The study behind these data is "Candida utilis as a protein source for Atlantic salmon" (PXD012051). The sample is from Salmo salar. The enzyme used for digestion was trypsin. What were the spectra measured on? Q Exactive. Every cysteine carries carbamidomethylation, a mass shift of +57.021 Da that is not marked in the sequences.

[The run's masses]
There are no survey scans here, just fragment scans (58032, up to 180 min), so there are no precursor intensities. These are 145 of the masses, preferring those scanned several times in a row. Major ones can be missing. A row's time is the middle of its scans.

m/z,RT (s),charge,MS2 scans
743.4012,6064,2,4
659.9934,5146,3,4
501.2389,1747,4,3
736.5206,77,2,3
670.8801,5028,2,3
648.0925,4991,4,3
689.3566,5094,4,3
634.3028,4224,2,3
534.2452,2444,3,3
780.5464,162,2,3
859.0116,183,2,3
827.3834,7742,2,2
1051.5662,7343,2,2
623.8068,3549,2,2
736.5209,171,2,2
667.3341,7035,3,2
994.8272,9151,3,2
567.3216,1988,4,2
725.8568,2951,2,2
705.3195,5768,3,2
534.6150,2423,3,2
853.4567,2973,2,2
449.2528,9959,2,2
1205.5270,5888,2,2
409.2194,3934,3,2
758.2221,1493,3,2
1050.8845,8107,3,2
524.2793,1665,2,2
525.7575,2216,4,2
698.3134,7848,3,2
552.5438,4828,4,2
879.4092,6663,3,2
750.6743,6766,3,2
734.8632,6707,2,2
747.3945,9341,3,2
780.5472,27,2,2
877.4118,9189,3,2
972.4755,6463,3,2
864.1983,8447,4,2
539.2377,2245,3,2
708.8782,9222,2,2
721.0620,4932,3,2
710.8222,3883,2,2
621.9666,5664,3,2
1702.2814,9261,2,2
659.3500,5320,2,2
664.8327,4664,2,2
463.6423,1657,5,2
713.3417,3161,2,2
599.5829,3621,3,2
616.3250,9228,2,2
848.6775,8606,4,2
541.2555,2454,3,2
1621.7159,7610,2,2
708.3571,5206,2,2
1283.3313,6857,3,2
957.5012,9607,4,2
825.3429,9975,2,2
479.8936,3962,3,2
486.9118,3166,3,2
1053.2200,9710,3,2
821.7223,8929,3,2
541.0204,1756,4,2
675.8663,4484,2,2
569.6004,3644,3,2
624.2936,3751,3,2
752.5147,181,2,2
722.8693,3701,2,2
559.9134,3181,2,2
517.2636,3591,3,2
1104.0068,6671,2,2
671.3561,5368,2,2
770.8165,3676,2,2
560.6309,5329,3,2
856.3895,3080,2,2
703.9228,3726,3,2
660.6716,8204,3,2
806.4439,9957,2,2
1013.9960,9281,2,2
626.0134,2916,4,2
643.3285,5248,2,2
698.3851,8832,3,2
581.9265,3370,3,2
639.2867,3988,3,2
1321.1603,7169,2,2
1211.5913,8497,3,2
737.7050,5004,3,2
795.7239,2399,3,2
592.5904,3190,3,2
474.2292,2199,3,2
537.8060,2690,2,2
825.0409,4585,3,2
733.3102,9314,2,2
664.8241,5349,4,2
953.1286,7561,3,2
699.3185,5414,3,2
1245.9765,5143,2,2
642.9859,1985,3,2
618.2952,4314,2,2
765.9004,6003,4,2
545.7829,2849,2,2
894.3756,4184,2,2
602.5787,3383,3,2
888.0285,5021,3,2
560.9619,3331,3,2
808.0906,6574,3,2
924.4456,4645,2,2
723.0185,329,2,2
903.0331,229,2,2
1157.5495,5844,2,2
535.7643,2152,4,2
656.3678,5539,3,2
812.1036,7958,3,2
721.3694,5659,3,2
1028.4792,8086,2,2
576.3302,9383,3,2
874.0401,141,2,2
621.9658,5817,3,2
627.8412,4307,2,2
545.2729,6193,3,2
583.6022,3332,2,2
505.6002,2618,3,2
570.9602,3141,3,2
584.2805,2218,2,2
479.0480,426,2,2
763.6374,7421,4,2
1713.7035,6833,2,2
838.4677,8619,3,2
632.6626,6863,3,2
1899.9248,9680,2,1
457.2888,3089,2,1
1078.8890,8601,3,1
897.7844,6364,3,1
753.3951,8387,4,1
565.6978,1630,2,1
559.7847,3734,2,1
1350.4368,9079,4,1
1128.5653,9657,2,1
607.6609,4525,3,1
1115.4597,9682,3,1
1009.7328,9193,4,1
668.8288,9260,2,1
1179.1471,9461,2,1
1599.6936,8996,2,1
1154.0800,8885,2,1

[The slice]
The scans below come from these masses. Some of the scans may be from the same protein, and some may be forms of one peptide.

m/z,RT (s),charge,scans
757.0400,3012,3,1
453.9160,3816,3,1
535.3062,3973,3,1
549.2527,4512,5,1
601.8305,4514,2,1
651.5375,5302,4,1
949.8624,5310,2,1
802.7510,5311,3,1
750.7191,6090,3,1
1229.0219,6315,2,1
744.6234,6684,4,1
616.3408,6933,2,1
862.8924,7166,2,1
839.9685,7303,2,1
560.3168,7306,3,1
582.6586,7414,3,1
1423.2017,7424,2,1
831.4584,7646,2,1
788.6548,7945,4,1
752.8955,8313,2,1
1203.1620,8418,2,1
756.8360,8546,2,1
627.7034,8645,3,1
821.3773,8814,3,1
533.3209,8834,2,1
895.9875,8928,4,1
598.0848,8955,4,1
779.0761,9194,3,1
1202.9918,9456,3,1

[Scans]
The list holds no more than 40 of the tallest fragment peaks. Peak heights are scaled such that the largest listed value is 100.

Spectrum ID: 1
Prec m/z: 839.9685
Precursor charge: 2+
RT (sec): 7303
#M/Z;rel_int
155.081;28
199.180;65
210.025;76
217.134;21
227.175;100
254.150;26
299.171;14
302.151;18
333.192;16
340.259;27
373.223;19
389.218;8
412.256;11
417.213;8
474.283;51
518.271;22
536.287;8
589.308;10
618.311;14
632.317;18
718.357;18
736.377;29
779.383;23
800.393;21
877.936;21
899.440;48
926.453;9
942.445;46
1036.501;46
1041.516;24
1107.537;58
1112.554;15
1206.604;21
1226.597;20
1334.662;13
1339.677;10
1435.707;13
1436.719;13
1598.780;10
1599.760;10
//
Proposed peptides:
1. LLLLNAVYFNGQWK | 99%
From: Plasma protease C1 inhibitor isoform X1 (LOC106609962, A0ABM3F5N5)
Peaks accounted for:
y2	333.192
y4	518.271
y5	632.317
y6	779.383
y7	942.445
y8	1041.516
y9	1112.554
y10	1226.597
y11	1339.677
b2	227.175
b3	340.259
a2	199.180
internal LNA	299.171
internal LLNA	412.256

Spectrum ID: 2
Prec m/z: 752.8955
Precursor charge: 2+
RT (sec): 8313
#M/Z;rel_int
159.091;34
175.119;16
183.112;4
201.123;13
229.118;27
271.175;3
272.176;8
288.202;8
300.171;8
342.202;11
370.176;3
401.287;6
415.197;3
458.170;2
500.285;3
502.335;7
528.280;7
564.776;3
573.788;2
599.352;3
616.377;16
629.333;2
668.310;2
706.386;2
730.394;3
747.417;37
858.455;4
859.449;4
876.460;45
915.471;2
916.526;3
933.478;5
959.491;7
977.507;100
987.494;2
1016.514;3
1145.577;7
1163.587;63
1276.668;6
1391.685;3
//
Proposed peptides:
1. LDIWTEMNTLLR | 99%
From: Plasma protease C1 inhibitor isoform X1 (LOC106609962, A0ABM3F5N5)
Peaks accounted for:
y1	175.119
y2	288.202
y3	401.287
y4	502.335
y5	616.377
y6	747.417
y7	876.460
y8	977.507
y9	1163.587
y10	1276.668
y11	1391.685
b2	229.118
b3	342.202
b4	528.280
b5	629.333
y2-NH3	271.175
y5-NH3	599.352
y6-NH3	730.394
y7-H2O	858.455
y8-H2O	959.491
y9-H2O	1145.577
y9-NH3++	573.788
a2	201.123
a4	500.285
internal IW-CO	272.176
internal IW	300.171
internal DIW	415.197
imm. W	159.091

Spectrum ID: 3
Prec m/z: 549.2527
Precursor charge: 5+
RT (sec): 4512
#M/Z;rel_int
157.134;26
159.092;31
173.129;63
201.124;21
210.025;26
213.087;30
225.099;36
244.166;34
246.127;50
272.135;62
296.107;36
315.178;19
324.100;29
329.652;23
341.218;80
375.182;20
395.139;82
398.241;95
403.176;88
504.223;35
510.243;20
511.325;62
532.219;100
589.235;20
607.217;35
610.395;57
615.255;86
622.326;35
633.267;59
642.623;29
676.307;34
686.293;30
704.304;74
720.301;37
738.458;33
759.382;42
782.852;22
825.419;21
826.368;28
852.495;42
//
Proposed peptides:
1. RDMETALCLSHDFFCVHSEMKK at M+1 | 90%
From: Plasma protease C1 inhibitor isoform X1 (LOC106609962, A0ABM3F5N5)
Peaks accounted for:
y5	622.326
y6	759.382
y12++	782.852
y13++	826.368
b2	272.135
b3	403.176
b4	532.219
b5	633.267
b6	704.304
b5-H2O	615.255
b6-H2O	686.293
a3	375.182
a4	504.223
a6	676.307

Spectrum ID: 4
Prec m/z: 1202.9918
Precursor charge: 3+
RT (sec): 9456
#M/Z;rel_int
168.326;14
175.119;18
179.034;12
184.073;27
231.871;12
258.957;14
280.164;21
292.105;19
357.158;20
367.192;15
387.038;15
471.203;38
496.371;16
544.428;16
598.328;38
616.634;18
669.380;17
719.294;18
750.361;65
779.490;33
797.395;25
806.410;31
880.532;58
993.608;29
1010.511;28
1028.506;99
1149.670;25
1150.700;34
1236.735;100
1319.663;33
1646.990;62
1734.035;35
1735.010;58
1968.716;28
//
Proposed peptides:
1. LYAHLSQSQPMQNLLFSPISISGVLTHLLLGAR at M+2 | 60%
2. LYAHLSQSQPMQN[Deamidated]LLFSPISISGVLTHLLLGAR at M+1 | 25%
From: Plasma protease C1 inhibitor isoform X1 (LOC106609962, A0ABM3F5N5)
Fragments explained for the leading candidate:
y1	175.119
y7	779.490
y8	880.532
y9	993.608
y12	1236.735
y16	1646.990
y17	1734.035
b5	598.328
b9	1028.506
b14++	806.410
b9-H2O	1010.511
b14-H2O++	797.395
internal QPM	357.158
internal PMQN	471.203

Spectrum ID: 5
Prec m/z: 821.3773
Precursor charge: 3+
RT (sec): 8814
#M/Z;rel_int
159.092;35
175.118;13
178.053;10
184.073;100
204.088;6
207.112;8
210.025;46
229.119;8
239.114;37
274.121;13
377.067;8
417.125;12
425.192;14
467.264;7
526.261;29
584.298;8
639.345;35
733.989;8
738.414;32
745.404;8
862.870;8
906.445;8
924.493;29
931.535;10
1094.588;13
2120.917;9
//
Proposed peptides:
1. DWTDTDFAADETGLWVIYSTR | 90%
From: Olfactomedin-4 (si:ch211-194m7.8, A0A1S3KM81)
Peaks accounted for:
y1	175.118
y4	526.261
y5	639.345
y6	738.414
y7	924.493
y9	1094.588
a2	274.121
imm. W	159.092

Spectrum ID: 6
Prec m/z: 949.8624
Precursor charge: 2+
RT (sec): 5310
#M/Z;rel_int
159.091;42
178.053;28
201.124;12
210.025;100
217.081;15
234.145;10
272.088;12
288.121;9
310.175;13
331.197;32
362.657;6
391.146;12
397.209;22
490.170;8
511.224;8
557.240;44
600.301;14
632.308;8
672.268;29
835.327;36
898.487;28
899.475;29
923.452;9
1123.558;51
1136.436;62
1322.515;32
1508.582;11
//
Proposed peptides:
1. SSDTGEWWDYDCSYK | 99%
From: C-type lectin domain family 4 member M isoform X1 (LOC123741583, A0ABM3EGV6)
Peaks accounted for:
y2	310.175
y3	397.209
y4	557.240
y5	672.268
y6	835.327
y8	1136.436
y9	1322.515
y11	1508.582
b4	391.146
b3-H2O	272.088
internal DT	217.081
internal TGE	288.121
imm. W	159.091

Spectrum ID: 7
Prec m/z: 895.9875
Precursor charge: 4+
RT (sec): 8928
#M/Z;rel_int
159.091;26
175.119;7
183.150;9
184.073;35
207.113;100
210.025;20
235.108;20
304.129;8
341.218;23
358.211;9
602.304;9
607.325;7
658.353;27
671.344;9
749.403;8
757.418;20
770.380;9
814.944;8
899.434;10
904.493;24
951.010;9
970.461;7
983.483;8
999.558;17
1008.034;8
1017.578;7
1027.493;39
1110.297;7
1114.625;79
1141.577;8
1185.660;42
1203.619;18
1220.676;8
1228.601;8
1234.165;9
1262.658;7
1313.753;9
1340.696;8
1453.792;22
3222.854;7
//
Proposed peptides:
1. SFSSFSALRPFLIILWSDQ[Deamidated]AKAPLFVGRVTEP | 60%
2. SFSSFSALRPFLIILWSDQAKAPLFVGRVTEP at M+1 | 20%
From: Plasma protease C1 inhibitor isoform X1 (LOC106609962, A0ABM3F5N5)
Fragments explained for the leading candidate:
y6	658.353
y7	757.418
y8	904.493
y9	1017.578
y10	1114.625
y11	1185.660
y12	1313.753
y15++	814.944
y18++	1008.034
b2	235.108
b9	983.483
b12	1340.696
b13	1453.792
b22++	1234.165
y9-H2O	999.558
b3-H2O	304.129
a2	207.113
internal PFL	358.211
imm. W	159.091

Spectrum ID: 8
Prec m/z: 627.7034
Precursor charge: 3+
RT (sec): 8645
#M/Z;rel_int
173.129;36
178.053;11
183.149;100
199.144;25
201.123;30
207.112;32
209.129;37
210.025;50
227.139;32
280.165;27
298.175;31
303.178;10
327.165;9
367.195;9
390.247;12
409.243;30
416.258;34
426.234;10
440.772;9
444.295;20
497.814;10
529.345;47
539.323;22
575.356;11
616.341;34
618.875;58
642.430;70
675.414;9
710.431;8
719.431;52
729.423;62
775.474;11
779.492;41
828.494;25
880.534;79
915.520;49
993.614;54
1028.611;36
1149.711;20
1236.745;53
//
Proposed peptides:
1. FSPISISGVLTHLLLGAR | 99%
From: Plasma protease C1 inhibitor isoform X1 (LOC106609962, A0ABM3F5N5)
Peaks accounted for:
y3	303.178
y4	416.258
y5	529.345
y6	642.430
y7	779.492
y7++	390.247
y8	880.534
y8++	440.772
y9	993.614
y11	1149.711
y11++	575.356
y12	1236.745
y12++	618.875
y13++	675.414
y15++	775.474
a2	207.112
internal IS-CO	173.129
internal IS	201.123
internal SPI-H2O	280.165
internal SPI	298.175

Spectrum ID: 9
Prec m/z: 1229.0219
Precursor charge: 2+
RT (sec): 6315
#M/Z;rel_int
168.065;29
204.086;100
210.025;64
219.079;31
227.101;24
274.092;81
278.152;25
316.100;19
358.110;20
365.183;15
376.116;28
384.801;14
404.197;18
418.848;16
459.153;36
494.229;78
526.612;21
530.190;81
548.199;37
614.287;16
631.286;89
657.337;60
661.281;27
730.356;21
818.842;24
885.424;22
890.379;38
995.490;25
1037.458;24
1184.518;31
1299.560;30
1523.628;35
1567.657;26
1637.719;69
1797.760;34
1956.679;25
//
Proposed peptides:
1. DMETALCLSHDFFCVHSEMK | 99%
From: Plasma protease C1 inhibitor isoform X1 (LOC106609962, A0ABM3F5N5)
Peaks accounted for:
y2	278.152
y4	494.229
y5	631.286
y6	730.356
y7	890.379
y8	1037.458
y9	1184.518
y10	1299.560
y12	1523.628
b3	376.116
b5	548.199
b6	661.281
b13	1567.657
b3-H2O	358.110
b4-H2O	459.153
b5-H2O	530.190
a2	219.079

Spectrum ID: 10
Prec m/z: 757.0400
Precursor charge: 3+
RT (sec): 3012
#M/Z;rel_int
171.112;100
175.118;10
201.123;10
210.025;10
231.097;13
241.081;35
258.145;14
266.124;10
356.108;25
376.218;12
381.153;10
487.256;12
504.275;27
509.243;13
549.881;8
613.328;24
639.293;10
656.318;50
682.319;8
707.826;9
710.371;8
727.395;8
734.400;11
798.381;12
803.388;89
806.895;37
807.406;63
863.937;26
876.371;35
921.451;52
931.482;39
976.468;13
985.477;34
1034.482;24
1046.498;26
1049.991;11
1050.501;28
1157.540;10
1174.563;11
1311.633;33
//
Proposed peptides:
1. GLEEDITSIHQDKPSDQTQK | 99%
From: Olfactomedin-4 (si:ch211-194m7.8, A0A1S3KM81)
Peaks accounted for:
y3	376.218
y4	504.275
y7	803.388
y8	931.482
y9	1046.498
y10	1174.563
y11	1311.633
y11++	656.318
y14++	806.895
y17++	985.477
y18++	1049.991
b2	171.112
y2-NH3	258.145
y4-NH3	487.256
y10-NH3	1157.540
y14-NH3++	798.381
y17-H2O++	976.468
b6-H2O	639.293
internal SI	201.123
internal HQ	266.124
internal HQD	381.153
internal HQDK	509.243

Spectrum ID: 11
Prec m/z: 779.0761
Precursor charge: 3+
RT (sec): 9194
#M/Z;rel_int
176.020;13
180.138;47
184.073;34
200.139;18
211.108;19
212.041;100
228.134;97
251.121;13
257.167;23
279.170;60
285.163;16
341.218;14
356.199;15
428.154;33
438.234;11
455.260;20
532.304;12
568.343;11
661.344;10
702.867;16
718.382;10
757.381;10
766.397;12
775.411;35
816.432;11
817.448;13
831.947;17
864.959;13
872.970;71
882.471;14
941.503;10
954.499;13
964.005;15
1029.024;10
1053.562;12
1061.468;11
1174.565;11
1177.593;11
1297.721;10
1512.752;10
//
Proposed peptides:
1. AEAGPFVLGTTLDSSLLDTPMAK at M+1 | 50%
From: Actin filament-associated protein 1-like 2 isoform X1 (afap1l2, A0A1S3NH54), if the peptide is right
Peaks accounted for:
y7	775.411
y11	1177.593
y16++	831.947
y2-H2O	200.139
y7-H2O	757.381
y15-H2O++	766.397
y17-NH3++	872.970

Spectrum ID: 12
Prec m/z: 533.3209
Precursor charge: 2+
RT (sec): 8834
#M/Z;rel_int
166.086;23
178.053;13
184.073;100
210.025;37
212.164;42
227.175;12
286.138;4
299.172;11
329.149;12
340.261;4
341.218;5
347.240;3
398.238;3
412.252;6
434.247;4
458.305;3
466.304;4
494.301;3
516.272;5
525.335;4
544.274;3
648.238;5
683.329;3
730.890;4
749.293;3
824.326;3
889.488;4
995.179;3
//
Relative to scan 1, the neutral mass is about 613.30 Da lighter. The peaks in common include scan 1's b2 and b3. Moved by the same mass: scan 1's y6 to 166.086 (y1 here), y7 to 329.149 (y2 here).
Proposed peptides:
1. LLLLNAVYF | 98%
From: Plasma protease C1 inhibitor isoform X1 (LOC106609962, A0ABM3F5N5)
Peaks accounted for:
y1	166.086
y2	329.149
b2	227.175
b3	340.261

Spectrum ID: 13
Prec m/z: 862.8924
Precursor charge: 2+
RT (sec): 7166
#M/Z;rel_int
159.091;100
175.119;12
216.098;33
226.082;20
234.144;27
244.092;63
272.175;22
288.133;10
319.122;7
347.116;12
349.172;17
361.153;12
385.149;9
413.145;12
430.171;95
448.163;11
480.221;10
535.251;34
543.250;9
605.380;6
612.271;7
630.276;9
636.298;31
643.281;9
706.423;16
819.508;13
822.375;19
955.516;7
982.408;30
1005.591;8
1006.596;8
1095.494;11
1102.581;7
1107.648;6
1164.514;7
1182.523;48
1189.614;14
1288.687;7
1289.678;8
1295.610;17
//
Proposed peptides:
1. NEWISICWTWDSK | 99%
From: Pentraxin family member (LOC100136583, P79905)
Peaks accounted for:
y2	234.144
y3	349.172
y4	535.251
y5	636.298
y6	822.375
y7	982.408
y8	1095.494
y9	1182.523
y10	1295.610
b2	244.092
b3	430.171
b4	543.250
y9-H2O	1164.514
b2-H2O	226.082
b3-NH3	413.145
b5-H2O	612.271
a2	216.098
internal WT	288.133
internal CW-CO	319.122
internal CW	347.116
internal SIC	361.153
internal CWT	448.163
imm. W	159.091

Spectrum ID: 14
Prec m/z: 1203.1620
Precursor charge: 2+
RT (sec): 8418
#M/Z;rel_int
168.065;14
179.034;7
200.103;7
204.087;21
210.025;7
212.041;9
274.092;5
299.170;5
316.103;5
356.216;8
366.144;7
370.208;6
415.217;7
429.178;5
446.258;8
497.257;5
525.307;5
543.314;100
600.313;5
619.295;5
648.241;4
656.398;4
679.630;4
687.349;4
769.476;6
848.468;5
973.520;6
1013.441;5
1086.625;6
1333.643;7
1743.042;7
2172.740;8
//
Proposed peptides:
1. AQVAM[Oxidation]FPLSGASSLFILLPPTTK | 90%
From: Plasma protease C1 inhibitor isoform X1 (LOC106609962, A0ABM3F5N5)
Peaks accounted for:
y4	446.258
y5	543.314
y6	656.398
y7	769.476
b2	200.103
b3	299.170
b4	370.208
y5-H2O	525.307
b6-CH4SO	600.313

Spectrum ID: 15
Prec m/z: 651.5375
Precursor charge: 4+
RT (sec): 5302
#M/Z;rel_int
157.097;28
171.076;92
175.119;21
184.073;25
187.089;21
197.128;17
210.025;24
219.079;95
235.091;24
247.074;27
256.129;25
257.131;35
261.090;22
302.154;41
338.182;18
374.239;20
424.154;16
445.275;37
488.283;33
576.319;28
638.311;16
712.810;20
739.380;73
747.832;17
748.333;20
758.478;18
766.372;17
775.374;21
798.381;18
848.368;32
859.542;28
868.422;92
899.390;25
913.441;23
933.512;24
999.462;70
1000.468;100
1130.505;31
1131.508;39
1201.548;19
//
Proposed peptides:
1. DMETALCLSHDFFCVHSEM[Oxidation]KK at M+2 | 45%
From: Plasma protease C1 inhibitor isoform X1 (LOC106609962, A0ABM3F5N5), if the peptide is right
Peaks accounted for:
y5	638.311
y6	775.374
b2	247.074
a2	219.079

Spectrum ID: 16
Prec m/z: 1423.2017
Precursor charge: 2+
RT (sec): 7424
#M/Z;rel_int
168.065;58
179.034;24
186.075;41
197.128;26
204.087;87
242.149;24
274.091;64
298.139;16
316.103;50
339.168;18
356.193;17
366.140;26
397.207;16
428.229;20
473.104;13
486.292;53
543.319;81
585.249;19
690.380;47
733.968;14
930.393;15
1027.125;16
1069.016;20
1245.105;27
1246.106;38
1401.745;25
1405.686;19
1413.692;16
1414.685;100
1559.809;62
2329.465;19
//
Proposed peptides:
1. QLNPAETGEMVDGDRLEWLFGPLEK at M+1 | 90%
From: Plasma protease C1 inhibitor isoform X1 (LOC106609962, A0ABM3F5N5)
Peaks accounted for:
y4	486.292
y5	543.319
y6	690.380
y13	1559.809
y22++	1245.105
b2	242.149
b3	356.193
b3-NH3	339.168
precursor-H2O++	1413.692
internal PAE	298.139
internal GPLE	397.207
internal PAETGE	585.249

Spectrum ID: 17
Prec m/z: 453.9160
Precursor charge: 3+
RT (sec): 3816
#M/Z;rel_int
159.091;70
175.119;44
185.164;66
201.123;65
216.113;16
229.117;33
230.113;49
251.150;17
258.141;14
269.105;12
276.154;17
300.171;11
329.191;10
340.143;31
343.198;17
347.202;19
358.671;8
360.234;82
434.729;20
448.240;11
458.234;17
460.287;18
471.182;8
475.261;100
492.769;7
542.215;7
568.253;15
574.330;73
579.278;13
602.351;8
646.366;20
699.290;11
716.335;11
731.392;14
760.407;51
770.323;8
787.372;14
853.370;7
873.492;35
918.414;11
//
Proposed peptides:
1. SGLTQLWVN[Deamidated]GKR | 99%
From: Pentraxin family member (LOC100136583, P79905)
Peaks accounted for:
y1	175.119
y3	360.234
y4	475.261
y5	574.330
y6	760.407
y7	873.492
b3	258.141
y4-NH3	458.234
y8-NH3++	492.769
precursor-NH3+++	448.240
internal TQ	230.113
internal LW	300.171
internal LTQ	343.198
imm. W	159.091

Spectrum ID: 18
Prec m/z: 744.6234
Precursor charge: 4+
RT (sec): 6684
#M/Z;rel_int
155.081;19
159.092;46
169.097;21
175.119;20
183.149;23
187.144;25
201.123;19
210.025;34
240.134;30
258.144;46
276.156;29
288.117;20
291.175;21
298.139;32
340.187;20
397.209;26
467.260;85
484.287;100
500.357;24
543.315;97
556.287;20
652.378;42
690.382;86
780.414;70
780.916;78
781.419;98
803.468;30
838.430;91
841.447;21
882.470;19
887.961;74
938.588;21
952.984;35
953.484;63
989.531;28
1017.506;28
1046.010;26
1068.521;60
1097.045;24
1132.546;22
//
Proposed peptides:
1. KQLNPAETGEMVDGDRLEWLFGPLEK at M+3 | 99%
From: Plasma protease C1 inhibitor isoform X1 (LOC106609962, A0ABM3F5N5)
Peaks accounted for:
y2	276.156
y5	543.315
y6	690.382
y7	803.468
y13++	780.414
y16++	952.984
y17++	1017.506
y18++	1046.010
b4	484.287
b5++	291.175
b6	652.378
b7	781.419
b8	882.470
b10	1068.521
y2-H2O	258.144
b2-NH3	240.134
b4-NH3	467.260
internal GP	155.081
internal PA	169.097
internal ETG	288.117
internal PAE	298.139
internal PLE	340.187
internal GPLE	397.209
imm. W	159.092
y13++ isotope	780.916
y16++ isotope	953.484

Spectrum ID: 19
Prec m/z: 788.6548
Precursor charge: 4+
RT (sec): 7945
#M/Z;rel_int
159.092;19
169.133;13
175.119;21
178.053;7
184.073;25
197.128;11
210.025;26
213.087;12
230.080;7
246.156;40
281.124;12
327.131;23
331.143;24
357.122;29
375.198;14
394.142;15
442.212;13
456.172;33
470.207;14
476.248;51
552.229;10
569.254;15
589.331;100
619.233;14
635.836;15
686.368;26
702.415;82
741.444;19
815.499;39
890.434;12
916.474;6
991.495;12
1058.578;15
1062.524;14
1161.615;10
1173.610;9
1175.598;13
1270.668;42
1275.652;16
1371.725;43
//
Proposed peptides:
1. KIGLSELFDSANLCGLYPDNELLLTEAR | 90%
From: Plasma protease C1 inhibitor isoform X1 (LOC106609962, A0ABM3F5N5)
Peaks accounted for:
y1	175.119
y2	246.156
y3	375.198
y4	476.248
y5	589.331
y6	702.415
y7	815.499
y9	1058.578
y10	1173.610
y11	1270.668
y11++	635.836
b7	741.444
b11	1161.615
b12	1275.652
b13-NH3	1371.725
internal PD	213.087
internal PDN	327.131
internal LCG	331.143
internal PDNE	456.172
internal PDNEL	569.254

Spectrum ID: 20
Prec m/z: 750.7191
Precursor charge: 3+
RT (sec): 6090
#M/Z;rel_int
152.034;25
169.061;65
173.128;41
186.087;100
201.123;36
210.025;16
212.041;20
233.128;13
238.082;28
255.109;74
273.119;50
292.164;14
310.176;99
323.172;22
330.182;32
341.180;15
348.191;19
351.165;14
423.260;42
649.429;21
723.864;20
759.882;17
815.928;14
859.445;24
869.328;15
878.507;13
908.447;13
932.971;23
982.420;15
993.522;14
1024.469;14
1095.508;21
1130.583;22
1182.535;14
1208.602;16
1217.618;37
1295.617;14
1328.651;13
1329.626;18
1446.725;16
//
Proposed peptides:
1. GQSLFSLATQSHDNDLLLYK | 99%
From: Pentraxin family member (LOC100136583, P79905)
Peaks accounted for:
y2	310.176
y3	423.260
y5	649.429
y7	878.507
y8	993.522
y9	1130.583
y10	1217.618
y12	1446.725
y12++	723.864
y14++	815.928
y15++	859.445
y16++	932.971
b2	186.087
b3	273.119
y2-H2O	292.164
y11-NH3	1328.651
b2-NH3	169.061
b3-H2O	255.109
internal SL-CO	173.128
internal SL	201.123
internal SLF-H2O	330.182
internal SLF	348.191

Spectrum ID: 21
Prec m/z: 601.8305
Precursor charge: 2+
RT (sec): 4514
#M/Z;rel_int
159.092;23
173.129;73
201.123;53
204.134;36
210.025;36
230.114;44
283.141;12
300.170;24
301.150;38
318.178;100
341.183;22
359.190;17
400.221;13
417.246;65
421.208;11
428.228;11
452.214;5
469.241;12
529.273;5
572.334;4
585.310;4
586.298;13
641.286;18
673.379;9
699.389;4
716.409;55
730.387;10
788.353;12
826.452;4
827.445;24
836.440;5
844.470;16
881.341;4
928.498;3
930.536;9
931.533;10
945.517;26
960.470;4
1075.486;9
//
Compared with scan 17, this peptide measures about 157.08 Da lighter. Moved by the same mass: that scan's y4 to 318.178 (y3 here), y5 to 417.246 (y4 here), y7 to 716.409 (y6 here).
Proposed peptides:
1. SGLTQLWVNGK | 99%
From: Pentraxin family member (LOC100136583, P79905)
Peaks accounted for:
y2	204.134
y3	318.178
y4	417.246
y6	716.409
y7	844.470
y8	945.517
b4	359.190
y3-NH3	301.150
y4-NH3	400.221
y5-NH3	586.298
y6-NH3	699.389
y7-NH3	827.445
y8-NH3	928.498
b4-H2O	341.183
b5-H2O	469.241
internal TQ	230.114
internal LW	300.170
internal QLW	428.228
internal TQLW	529.273
imm. W	159.092

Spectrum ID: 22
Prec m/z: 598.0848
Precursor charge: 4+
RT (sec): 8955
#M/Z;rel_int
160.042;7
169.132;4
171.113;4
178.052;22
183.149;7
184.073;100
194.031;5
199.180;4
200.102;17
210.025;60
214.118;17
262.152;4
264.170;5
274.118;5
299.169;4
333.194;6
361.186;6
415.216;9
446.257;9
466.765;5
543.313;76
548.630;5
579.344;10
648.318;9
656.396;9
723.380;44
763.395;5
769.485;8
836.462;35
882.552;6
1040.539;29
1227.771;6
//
Relative to scan 14, the neutral mass is about 16.00 Da lighter. Recurring here: scan 14's b2, b3, y4, y5, y6 and y7.
Proposed peptides:
1. AQVAMFPLSGASSLFILLPPTTK | 90%
From: Plasma protease C1 inhibitor isoform X1 (LOC106609962, A0ABM3F5N5)
Peaks accounted for:
y4	446.257
y5	543.313
y6	656.396
y7	769.485
y8	882.552
b2	200.102
b3	299.169
b6	648.318

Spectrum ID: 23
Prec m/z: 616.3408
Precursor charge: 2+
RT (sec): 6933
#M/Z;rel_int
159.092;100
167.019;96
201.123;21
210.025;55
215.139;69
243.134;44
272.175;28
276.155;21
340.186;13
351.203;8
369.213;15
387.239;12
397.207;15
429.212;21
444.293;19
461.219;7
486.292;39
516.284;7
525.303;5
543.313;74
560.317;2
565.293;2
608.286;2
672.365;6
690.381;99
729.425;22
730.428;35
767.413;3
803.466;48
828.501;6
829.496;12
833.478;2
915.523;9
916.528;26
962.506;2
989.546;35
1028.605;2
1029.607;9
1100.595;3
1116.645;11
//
Proposed peptides:
1. LEWLFGPLEK | 99%
From: Plasma protease C1 inhibitor isoform X1 (LOC106609962, A0ABM3F5N5)
Peaks accounted for:
y2	276.155
y4	486.292
y5	543.313
y6	690.381
y7	803.466
y8	989.546
b2	243.134
b3	429.212
y5-H2O	525.303
y6-H2O	672.365
a2	215.139
internal PLE	340.186
internal GPLE	397.207
imm. W	159.092
Probable second peptide in the scan: ISLSVLGDVLGR (2+, m/z 614.86): b2 201.123, y4 444.293, y7 729.425, y9 915.523, y10 1028.605

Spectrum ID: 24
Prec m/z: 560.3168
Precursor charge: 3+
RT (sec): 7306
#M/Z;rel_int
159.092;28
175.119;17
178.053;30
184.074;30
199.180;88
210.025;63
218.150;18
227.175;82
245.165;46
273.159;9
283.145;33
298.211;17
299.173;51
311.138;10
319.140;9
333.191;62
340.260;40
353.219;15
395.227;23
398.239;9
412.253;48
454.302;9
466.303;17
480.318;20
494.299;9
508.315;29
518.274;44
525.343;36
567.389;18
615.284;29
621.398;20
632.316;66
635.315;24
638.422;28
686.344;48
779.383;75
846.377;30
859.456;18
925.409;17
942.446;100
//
Same neutral mass as scan 1, in a different charge state and at about the same time. Shared peaks include that scan's b2, b3, y2, y4, y5, y6 and y7.
Proposed peptides:
1. LLLLNAVYFNGQWK | 99%
From: Plasma protease C1 inhibitor isoform X1 (LOC106609962, A0ABM3F5N5)
Peaks accounted for:
y2	333.191
y4	518.274
y5	632.316
y6	779.383
y7	942.446
b2	227.175
b3	340.260
b5	567.389
b6	638.422
y5-NH3	615.284
y7-NH3	925.409
b6-NH3	621.398
a2	199.180
internal YF-CO	283.145
internal LNA	299.173
internal YF	311.138
internal FNG	319.140
internal LNAV	398.239
internal LLNA	412.253
internal LLLN	454.302
imm. W	159.092

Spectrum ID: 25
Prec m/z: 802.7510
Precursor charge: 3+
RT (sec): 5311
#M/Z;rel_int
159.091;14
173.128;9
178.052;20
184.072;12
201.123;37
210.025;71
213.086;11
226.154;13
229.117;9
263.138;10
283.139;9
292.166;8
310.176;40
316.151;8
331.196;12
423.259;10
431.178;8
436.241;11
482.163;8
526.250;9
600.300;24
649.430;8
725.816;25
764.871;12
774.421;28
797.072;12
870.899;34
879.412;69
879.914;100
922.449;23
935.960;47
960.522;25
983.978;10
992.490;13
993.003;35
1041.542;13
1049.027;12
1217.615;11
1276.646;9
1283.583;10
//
Against scan 20, this peptide measures about 156.10 Da heavier. Shared peaks include that scan's y2, y3, y5 and y10.
Proposed peptides:
1. RGQSLFSLATQSHDNDLLLYK | 90%
From: Pentraxin family member (LOC100136583, P79905)
Peaks accounted for:
y2	310.176
y3	423.259
y5	649.430
y10	1217.615
b9	960.522
b12	1276.646
b14++	764.871
b16++	879.412
b17++	935.960
b18++	992.490
b19++	1049.027
y2-H2O	292.166
y10-H2O++	600.300
b5-NH3++	263.138
b8-H2O++	436.241
b16-NH3++	870.899
b18-NH3++	983.978
precursor-NH3+++	797.072
internal SL-CO	173.128
internal SL	201.123
internal DL	229.117
internal HDND	482.163
b16++ isotope	879.914

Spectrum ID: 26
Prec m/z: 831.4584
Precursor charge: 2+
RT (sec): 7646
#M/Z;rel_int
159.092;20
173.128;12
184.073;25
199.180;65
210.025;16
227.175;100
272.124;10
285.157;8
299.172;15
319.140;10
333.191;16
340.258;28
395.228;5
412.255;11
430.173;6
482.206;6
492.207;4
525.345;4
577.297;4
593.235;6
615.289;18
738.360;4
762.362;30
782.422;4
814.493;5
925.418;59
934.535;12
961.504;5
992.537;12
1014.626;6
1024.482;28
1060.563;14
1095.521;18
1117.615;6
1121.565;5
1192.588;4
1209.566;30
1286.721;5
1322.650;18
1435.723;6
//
Proposed peptides:
1. LLLLNAVYFN[Ammonia-loss]GQWK | 45%
2. LLLLNAVYFNGQ[Ammonia-loss]WK | 25%
From: Plasma protease C1 inhibitor isoform X1 (LOC106609962, A0ABM3F5N5), if the peptide is right
Fragments explained for the leading candidate:
y2	333.191
y5	615.289
y6	762.362
y7	925.418
y8	1024.482
y9	1095.521
y10	1209.566
y11	1322.650
y12	1435.723
b2	227.175
b3	340.258
a2	199.180
internal NAV	285.157
internal LNA	299.172
internal LLNA	412.255
internal FN[Ammonia-loss]GQ	430.173
imm. W	159.092

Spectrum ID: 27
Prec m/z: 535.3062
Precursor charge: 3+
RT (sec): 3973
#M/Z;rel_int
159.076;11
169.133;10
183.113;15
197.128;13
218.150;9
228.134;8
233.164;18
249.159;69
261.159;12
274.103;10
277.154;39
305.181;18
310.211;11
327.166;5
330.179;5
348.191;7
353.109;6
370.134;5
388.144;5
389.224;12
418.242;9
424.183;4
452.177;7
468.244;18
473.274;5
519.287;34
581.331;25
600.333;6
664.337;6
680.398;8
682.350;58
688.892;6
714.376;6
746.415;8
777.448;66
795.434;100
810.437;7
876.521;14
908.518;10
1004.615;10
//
Proposed peptides:
1. LNGDTVKVPVLYSAK | 99%
From: Plasma protease C1 inhibitor isoform X1 (LOC106609962, A0ABM3F5N5)
Peaks accounted for:
y2	218.150
y3	305.181
y4	468.244
y5	581.331
y6	680.398
y7	777.448
y7++	389.224
y8	876.521
y9	1004.615
y13++	688.892
b2	228.134
b8-NH3	810.437
internal GDT	274.103
internal PVL	310.211
internal NGDT	388.144
internal PVLY	473.274
Probable second peptide in the scan: YLLYTSVGR (2+, m/z 536.29): b2 277.154, y4 418.242, y5 519.287, y6 682.350, y7 795.434, y8 908.518

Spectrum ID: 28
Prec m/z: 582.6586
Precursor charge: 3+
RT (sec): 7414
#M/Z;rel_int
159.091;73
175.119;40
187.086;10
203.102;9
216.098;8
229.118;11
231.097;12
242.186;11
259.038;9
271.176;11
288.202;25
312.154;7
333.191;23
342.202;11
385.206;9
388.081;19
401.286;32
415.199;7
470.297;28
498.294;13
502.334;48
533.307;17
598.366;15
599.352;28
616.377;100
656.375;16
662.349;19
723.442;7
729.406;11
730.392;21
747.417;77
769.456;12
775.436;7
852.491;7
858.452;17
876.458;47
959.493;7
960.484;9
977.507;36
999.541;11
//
Relative to scan 2, this peptide measures about 241.18 Da heavier. Recurring here: that scan's y1, y2, y3, y4, y5, y6, y7 and y8. Moved by the same mass: scan 2's b2 to 470.297 (b4 here), b4 to 769.456 (b6 here).
Proposed peptides:
1. IKLDIWTEMNTLLR | 98%
From: Plasma protease C1 inhibitor isoform X1 (LOC106609962, A0ABM3F5N5)
Peaks accounted for:
y1	175.119
y2	288.202
y3	401.286
y4	502.334
y5	616.377
y6	747.417
y7	876.458
y8	977.507
b2	242.186
b4	470.297
b6	769.456
b8	999.541
y2-NH3	271.176
y5-H2O	598.366
y5-NH3	599.352
y6-H2O	729.406
y6-NH3	730.392
y7-H2O	858.452
y8-H2O	959.493
y8-NH3	960.484
b7-H2O	852.491
internal TE-CO	203.102
internal NT	216.098
internal LD	229.118
internal TE	231.097
internal LDI	342.202
internal DIW	415.199
imm. W	159.091

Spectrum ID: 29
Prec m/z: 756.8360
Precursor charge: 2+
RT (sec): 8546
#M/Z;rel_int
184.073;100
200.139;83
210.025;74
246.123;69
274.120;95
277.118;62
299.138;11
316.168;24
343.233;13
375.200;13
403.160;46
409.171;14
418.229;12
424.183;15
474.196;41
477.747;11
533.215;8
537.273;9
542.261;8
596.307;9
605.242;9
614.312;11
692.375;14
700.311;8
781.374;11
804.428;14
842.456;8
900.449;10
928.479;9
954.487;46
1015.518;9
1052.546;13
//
Proposed peptides:
1. SWEAMLGESLNEF | 85%
From: Plasma protease C1 inhibitor isoform X1 (LOC106609962, A0ABM3F5N5)
Peaks accounted for:
y3	409.171
b2	274.120
b3	403.160
b4	474.196
b5	605.242
y2-H2O	277.118
b6-H2O	700.311
a2	246.123
internal AML	316.168

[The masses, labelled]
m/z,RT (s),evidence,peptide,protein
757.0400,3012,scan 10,GLEEDITSIHQDKPSDQTQK,si:ch211-194m7.8
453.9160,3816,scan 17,SGLTQLWVN[Deamidated]GKR,Pentraxin family member (P79905)
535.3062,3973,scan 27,LNGDTVKVPVLYSAK,Plasma protease C1 inhibitor isoform X1 (A0ABM3F5N5)
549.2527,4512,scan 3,RDMETALCLSHDFFCVHSEMKK at M+1,Plasma protease C1 inhibitor isoform X1 (A0ABM3F5N5)
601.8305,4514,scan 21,SGLTQLWVNGK,Pentraxin family member (P79905)
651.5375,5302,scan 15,DMETALCLSHDFFCVHSEM[Oxidation]KK at M+2 (only a guess),"Plasma protease C1 inhibitor isoform X1 (A0ABM3F5N5), if the peptide is right"
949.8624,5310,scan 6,SSDTGEWWDYDCSYK,C-type lectin domain family 4 member M isoform X1 (A0ABM3EGV6)
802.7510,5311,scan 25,RGQSLFSLATQSHDNDLLLYK,Pentraxin family member (P79905)
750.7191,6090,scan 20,GQSLFSLATQSHDNDLLLYK,Pentraxin family member (P79905)
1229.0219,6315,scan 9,DMETALCLSHDFFCVHSEMK,Plasma protease C1 inhibitor isoform X1 (A0ABM3F5N5)
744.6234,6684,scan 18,KQLNPAETGEMVDGDRLEWLFGPLEK at M+3,Plasma protease C1 inhibitor isoform X1 (A0ABM3F5N5)
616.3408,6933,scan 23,LEWLFGPLEK,Plasma protease C1 inhibitor isoform X1 (A0ABM3F5N5)
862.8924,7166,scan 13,NEWISICWTWDSK,Pentraxin family member (P79905)
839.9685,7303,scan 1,LLLLNAVYFNGQWK,Plasma protease C1 inhibitor isoform X1 (A0ABM3F5N5)
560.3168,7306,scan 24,LLLLNAVYFNGQWK,Plasma protease C1 inhibitor isoform X1 (A0ABM3F5N5)
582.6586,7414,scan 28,IKLDIWTEMNTLLR,Plasma protease C1 inhibitor isoform X1 (A0ABM3F5N5)
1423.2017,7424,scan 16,QLNPAETGEMVDGDRLEWLFGPLEK at M+1,Plasma protease C1 inhibitor isoform X1 (A0ABM3F5N5)
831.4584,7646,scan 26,LLLLNAVYFN[Ammonia-loss]GQWK (only a guess),"Plasma protease C1 inhibitor isoform X1 (A0ABM3F5N5), if the peptide is right"
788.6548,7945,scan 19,KIGLSELFDSANLCGLYPDNELLLTEAR,Plasma protease C1 inhibitor isoform X1 (A0ABM3F5N5)
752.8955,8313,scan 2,LDIWTEMNTLLR,Plasma protease C1 inhibitor isoform X1 (A0ABM3F5N5)
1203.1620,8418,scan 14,AQVAM[Oxidation]FPLSGASSLFILLPPTTK,Plasma protease C1 inhibitor isoform X1 (A0ABM3F5N5)
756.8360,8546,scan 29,SWEAMLGESLNEF,Plasma protease C1 inhibitor isoform X1 (A0ABM3F5N5)
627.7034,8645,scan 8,FSPISISGVLTHLLLGAR,Plasma protease C1 inhibitor isoform X1 (A0ABM3F5N5)
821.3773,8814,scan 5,DWTDTDFAADETGLWVIYSTR,si:ch211-194m7.8
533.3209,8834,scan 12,LLLLNAVYF,Plasma protease C1 inhibitor isoform X1 (A0ABM3F5N5)
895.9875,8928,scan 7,SFSSFSALRPFLIILWSDQ[Deamidated]AKAPLFVGRVTEP (uncertain),Plasma protease C1 inhibitor isoform X1 (A0ABM3F5N5)
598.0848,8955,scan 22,AQVAMFPLSGASSLFILLPPTTK,Plasma protease C1 inhibitor isoform X1 (A0ABM3F5N5)
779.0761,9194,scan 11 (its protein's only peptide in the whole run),AEAGPFVLGTTLDSSLLDTPMAK at M+1 (only a guess),"afap1l2, if the peptide is right (rests on one peptide)"
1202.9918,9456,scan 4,LYAHLSQSQPMQNLLFSPISISGVLTHLLLGAR at M+2 (uncertain),Plasma protease C1 inhibitor isoform X1 (A0ABM3F5N5)

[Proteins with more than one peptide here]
- Scans 1, 2, 3, 4, 7, 8, 9, 12, 14, 16, 18, 19, 22, 23, 24, 27, 28 and 29: 16 peptides of Plasma protease C1 inhibitor isoform X1 (LOC106609962, A0ABM3F5N5). These scans cover residues 157-182, 248-260, 264-296, 301-322, 400-413, 428-442, 455-477, 515-556 and 581-612 of its 612 residues. Scans 15 and 26 may belong here too.
- Scans 5 and 10: 2 peptides of Olfactomedin-4 (si:ch211-194m7.8, A0A1S3KM81). These scans cover residues 112-131 and 331-351 of its 458 residues.
- Scans 13, 17, 20, 21 and 25: 5 peptides of Pentraxin family member (LOC100136583, P79905). These scans cover residues 69-89 and 114-138 of its 236 residues.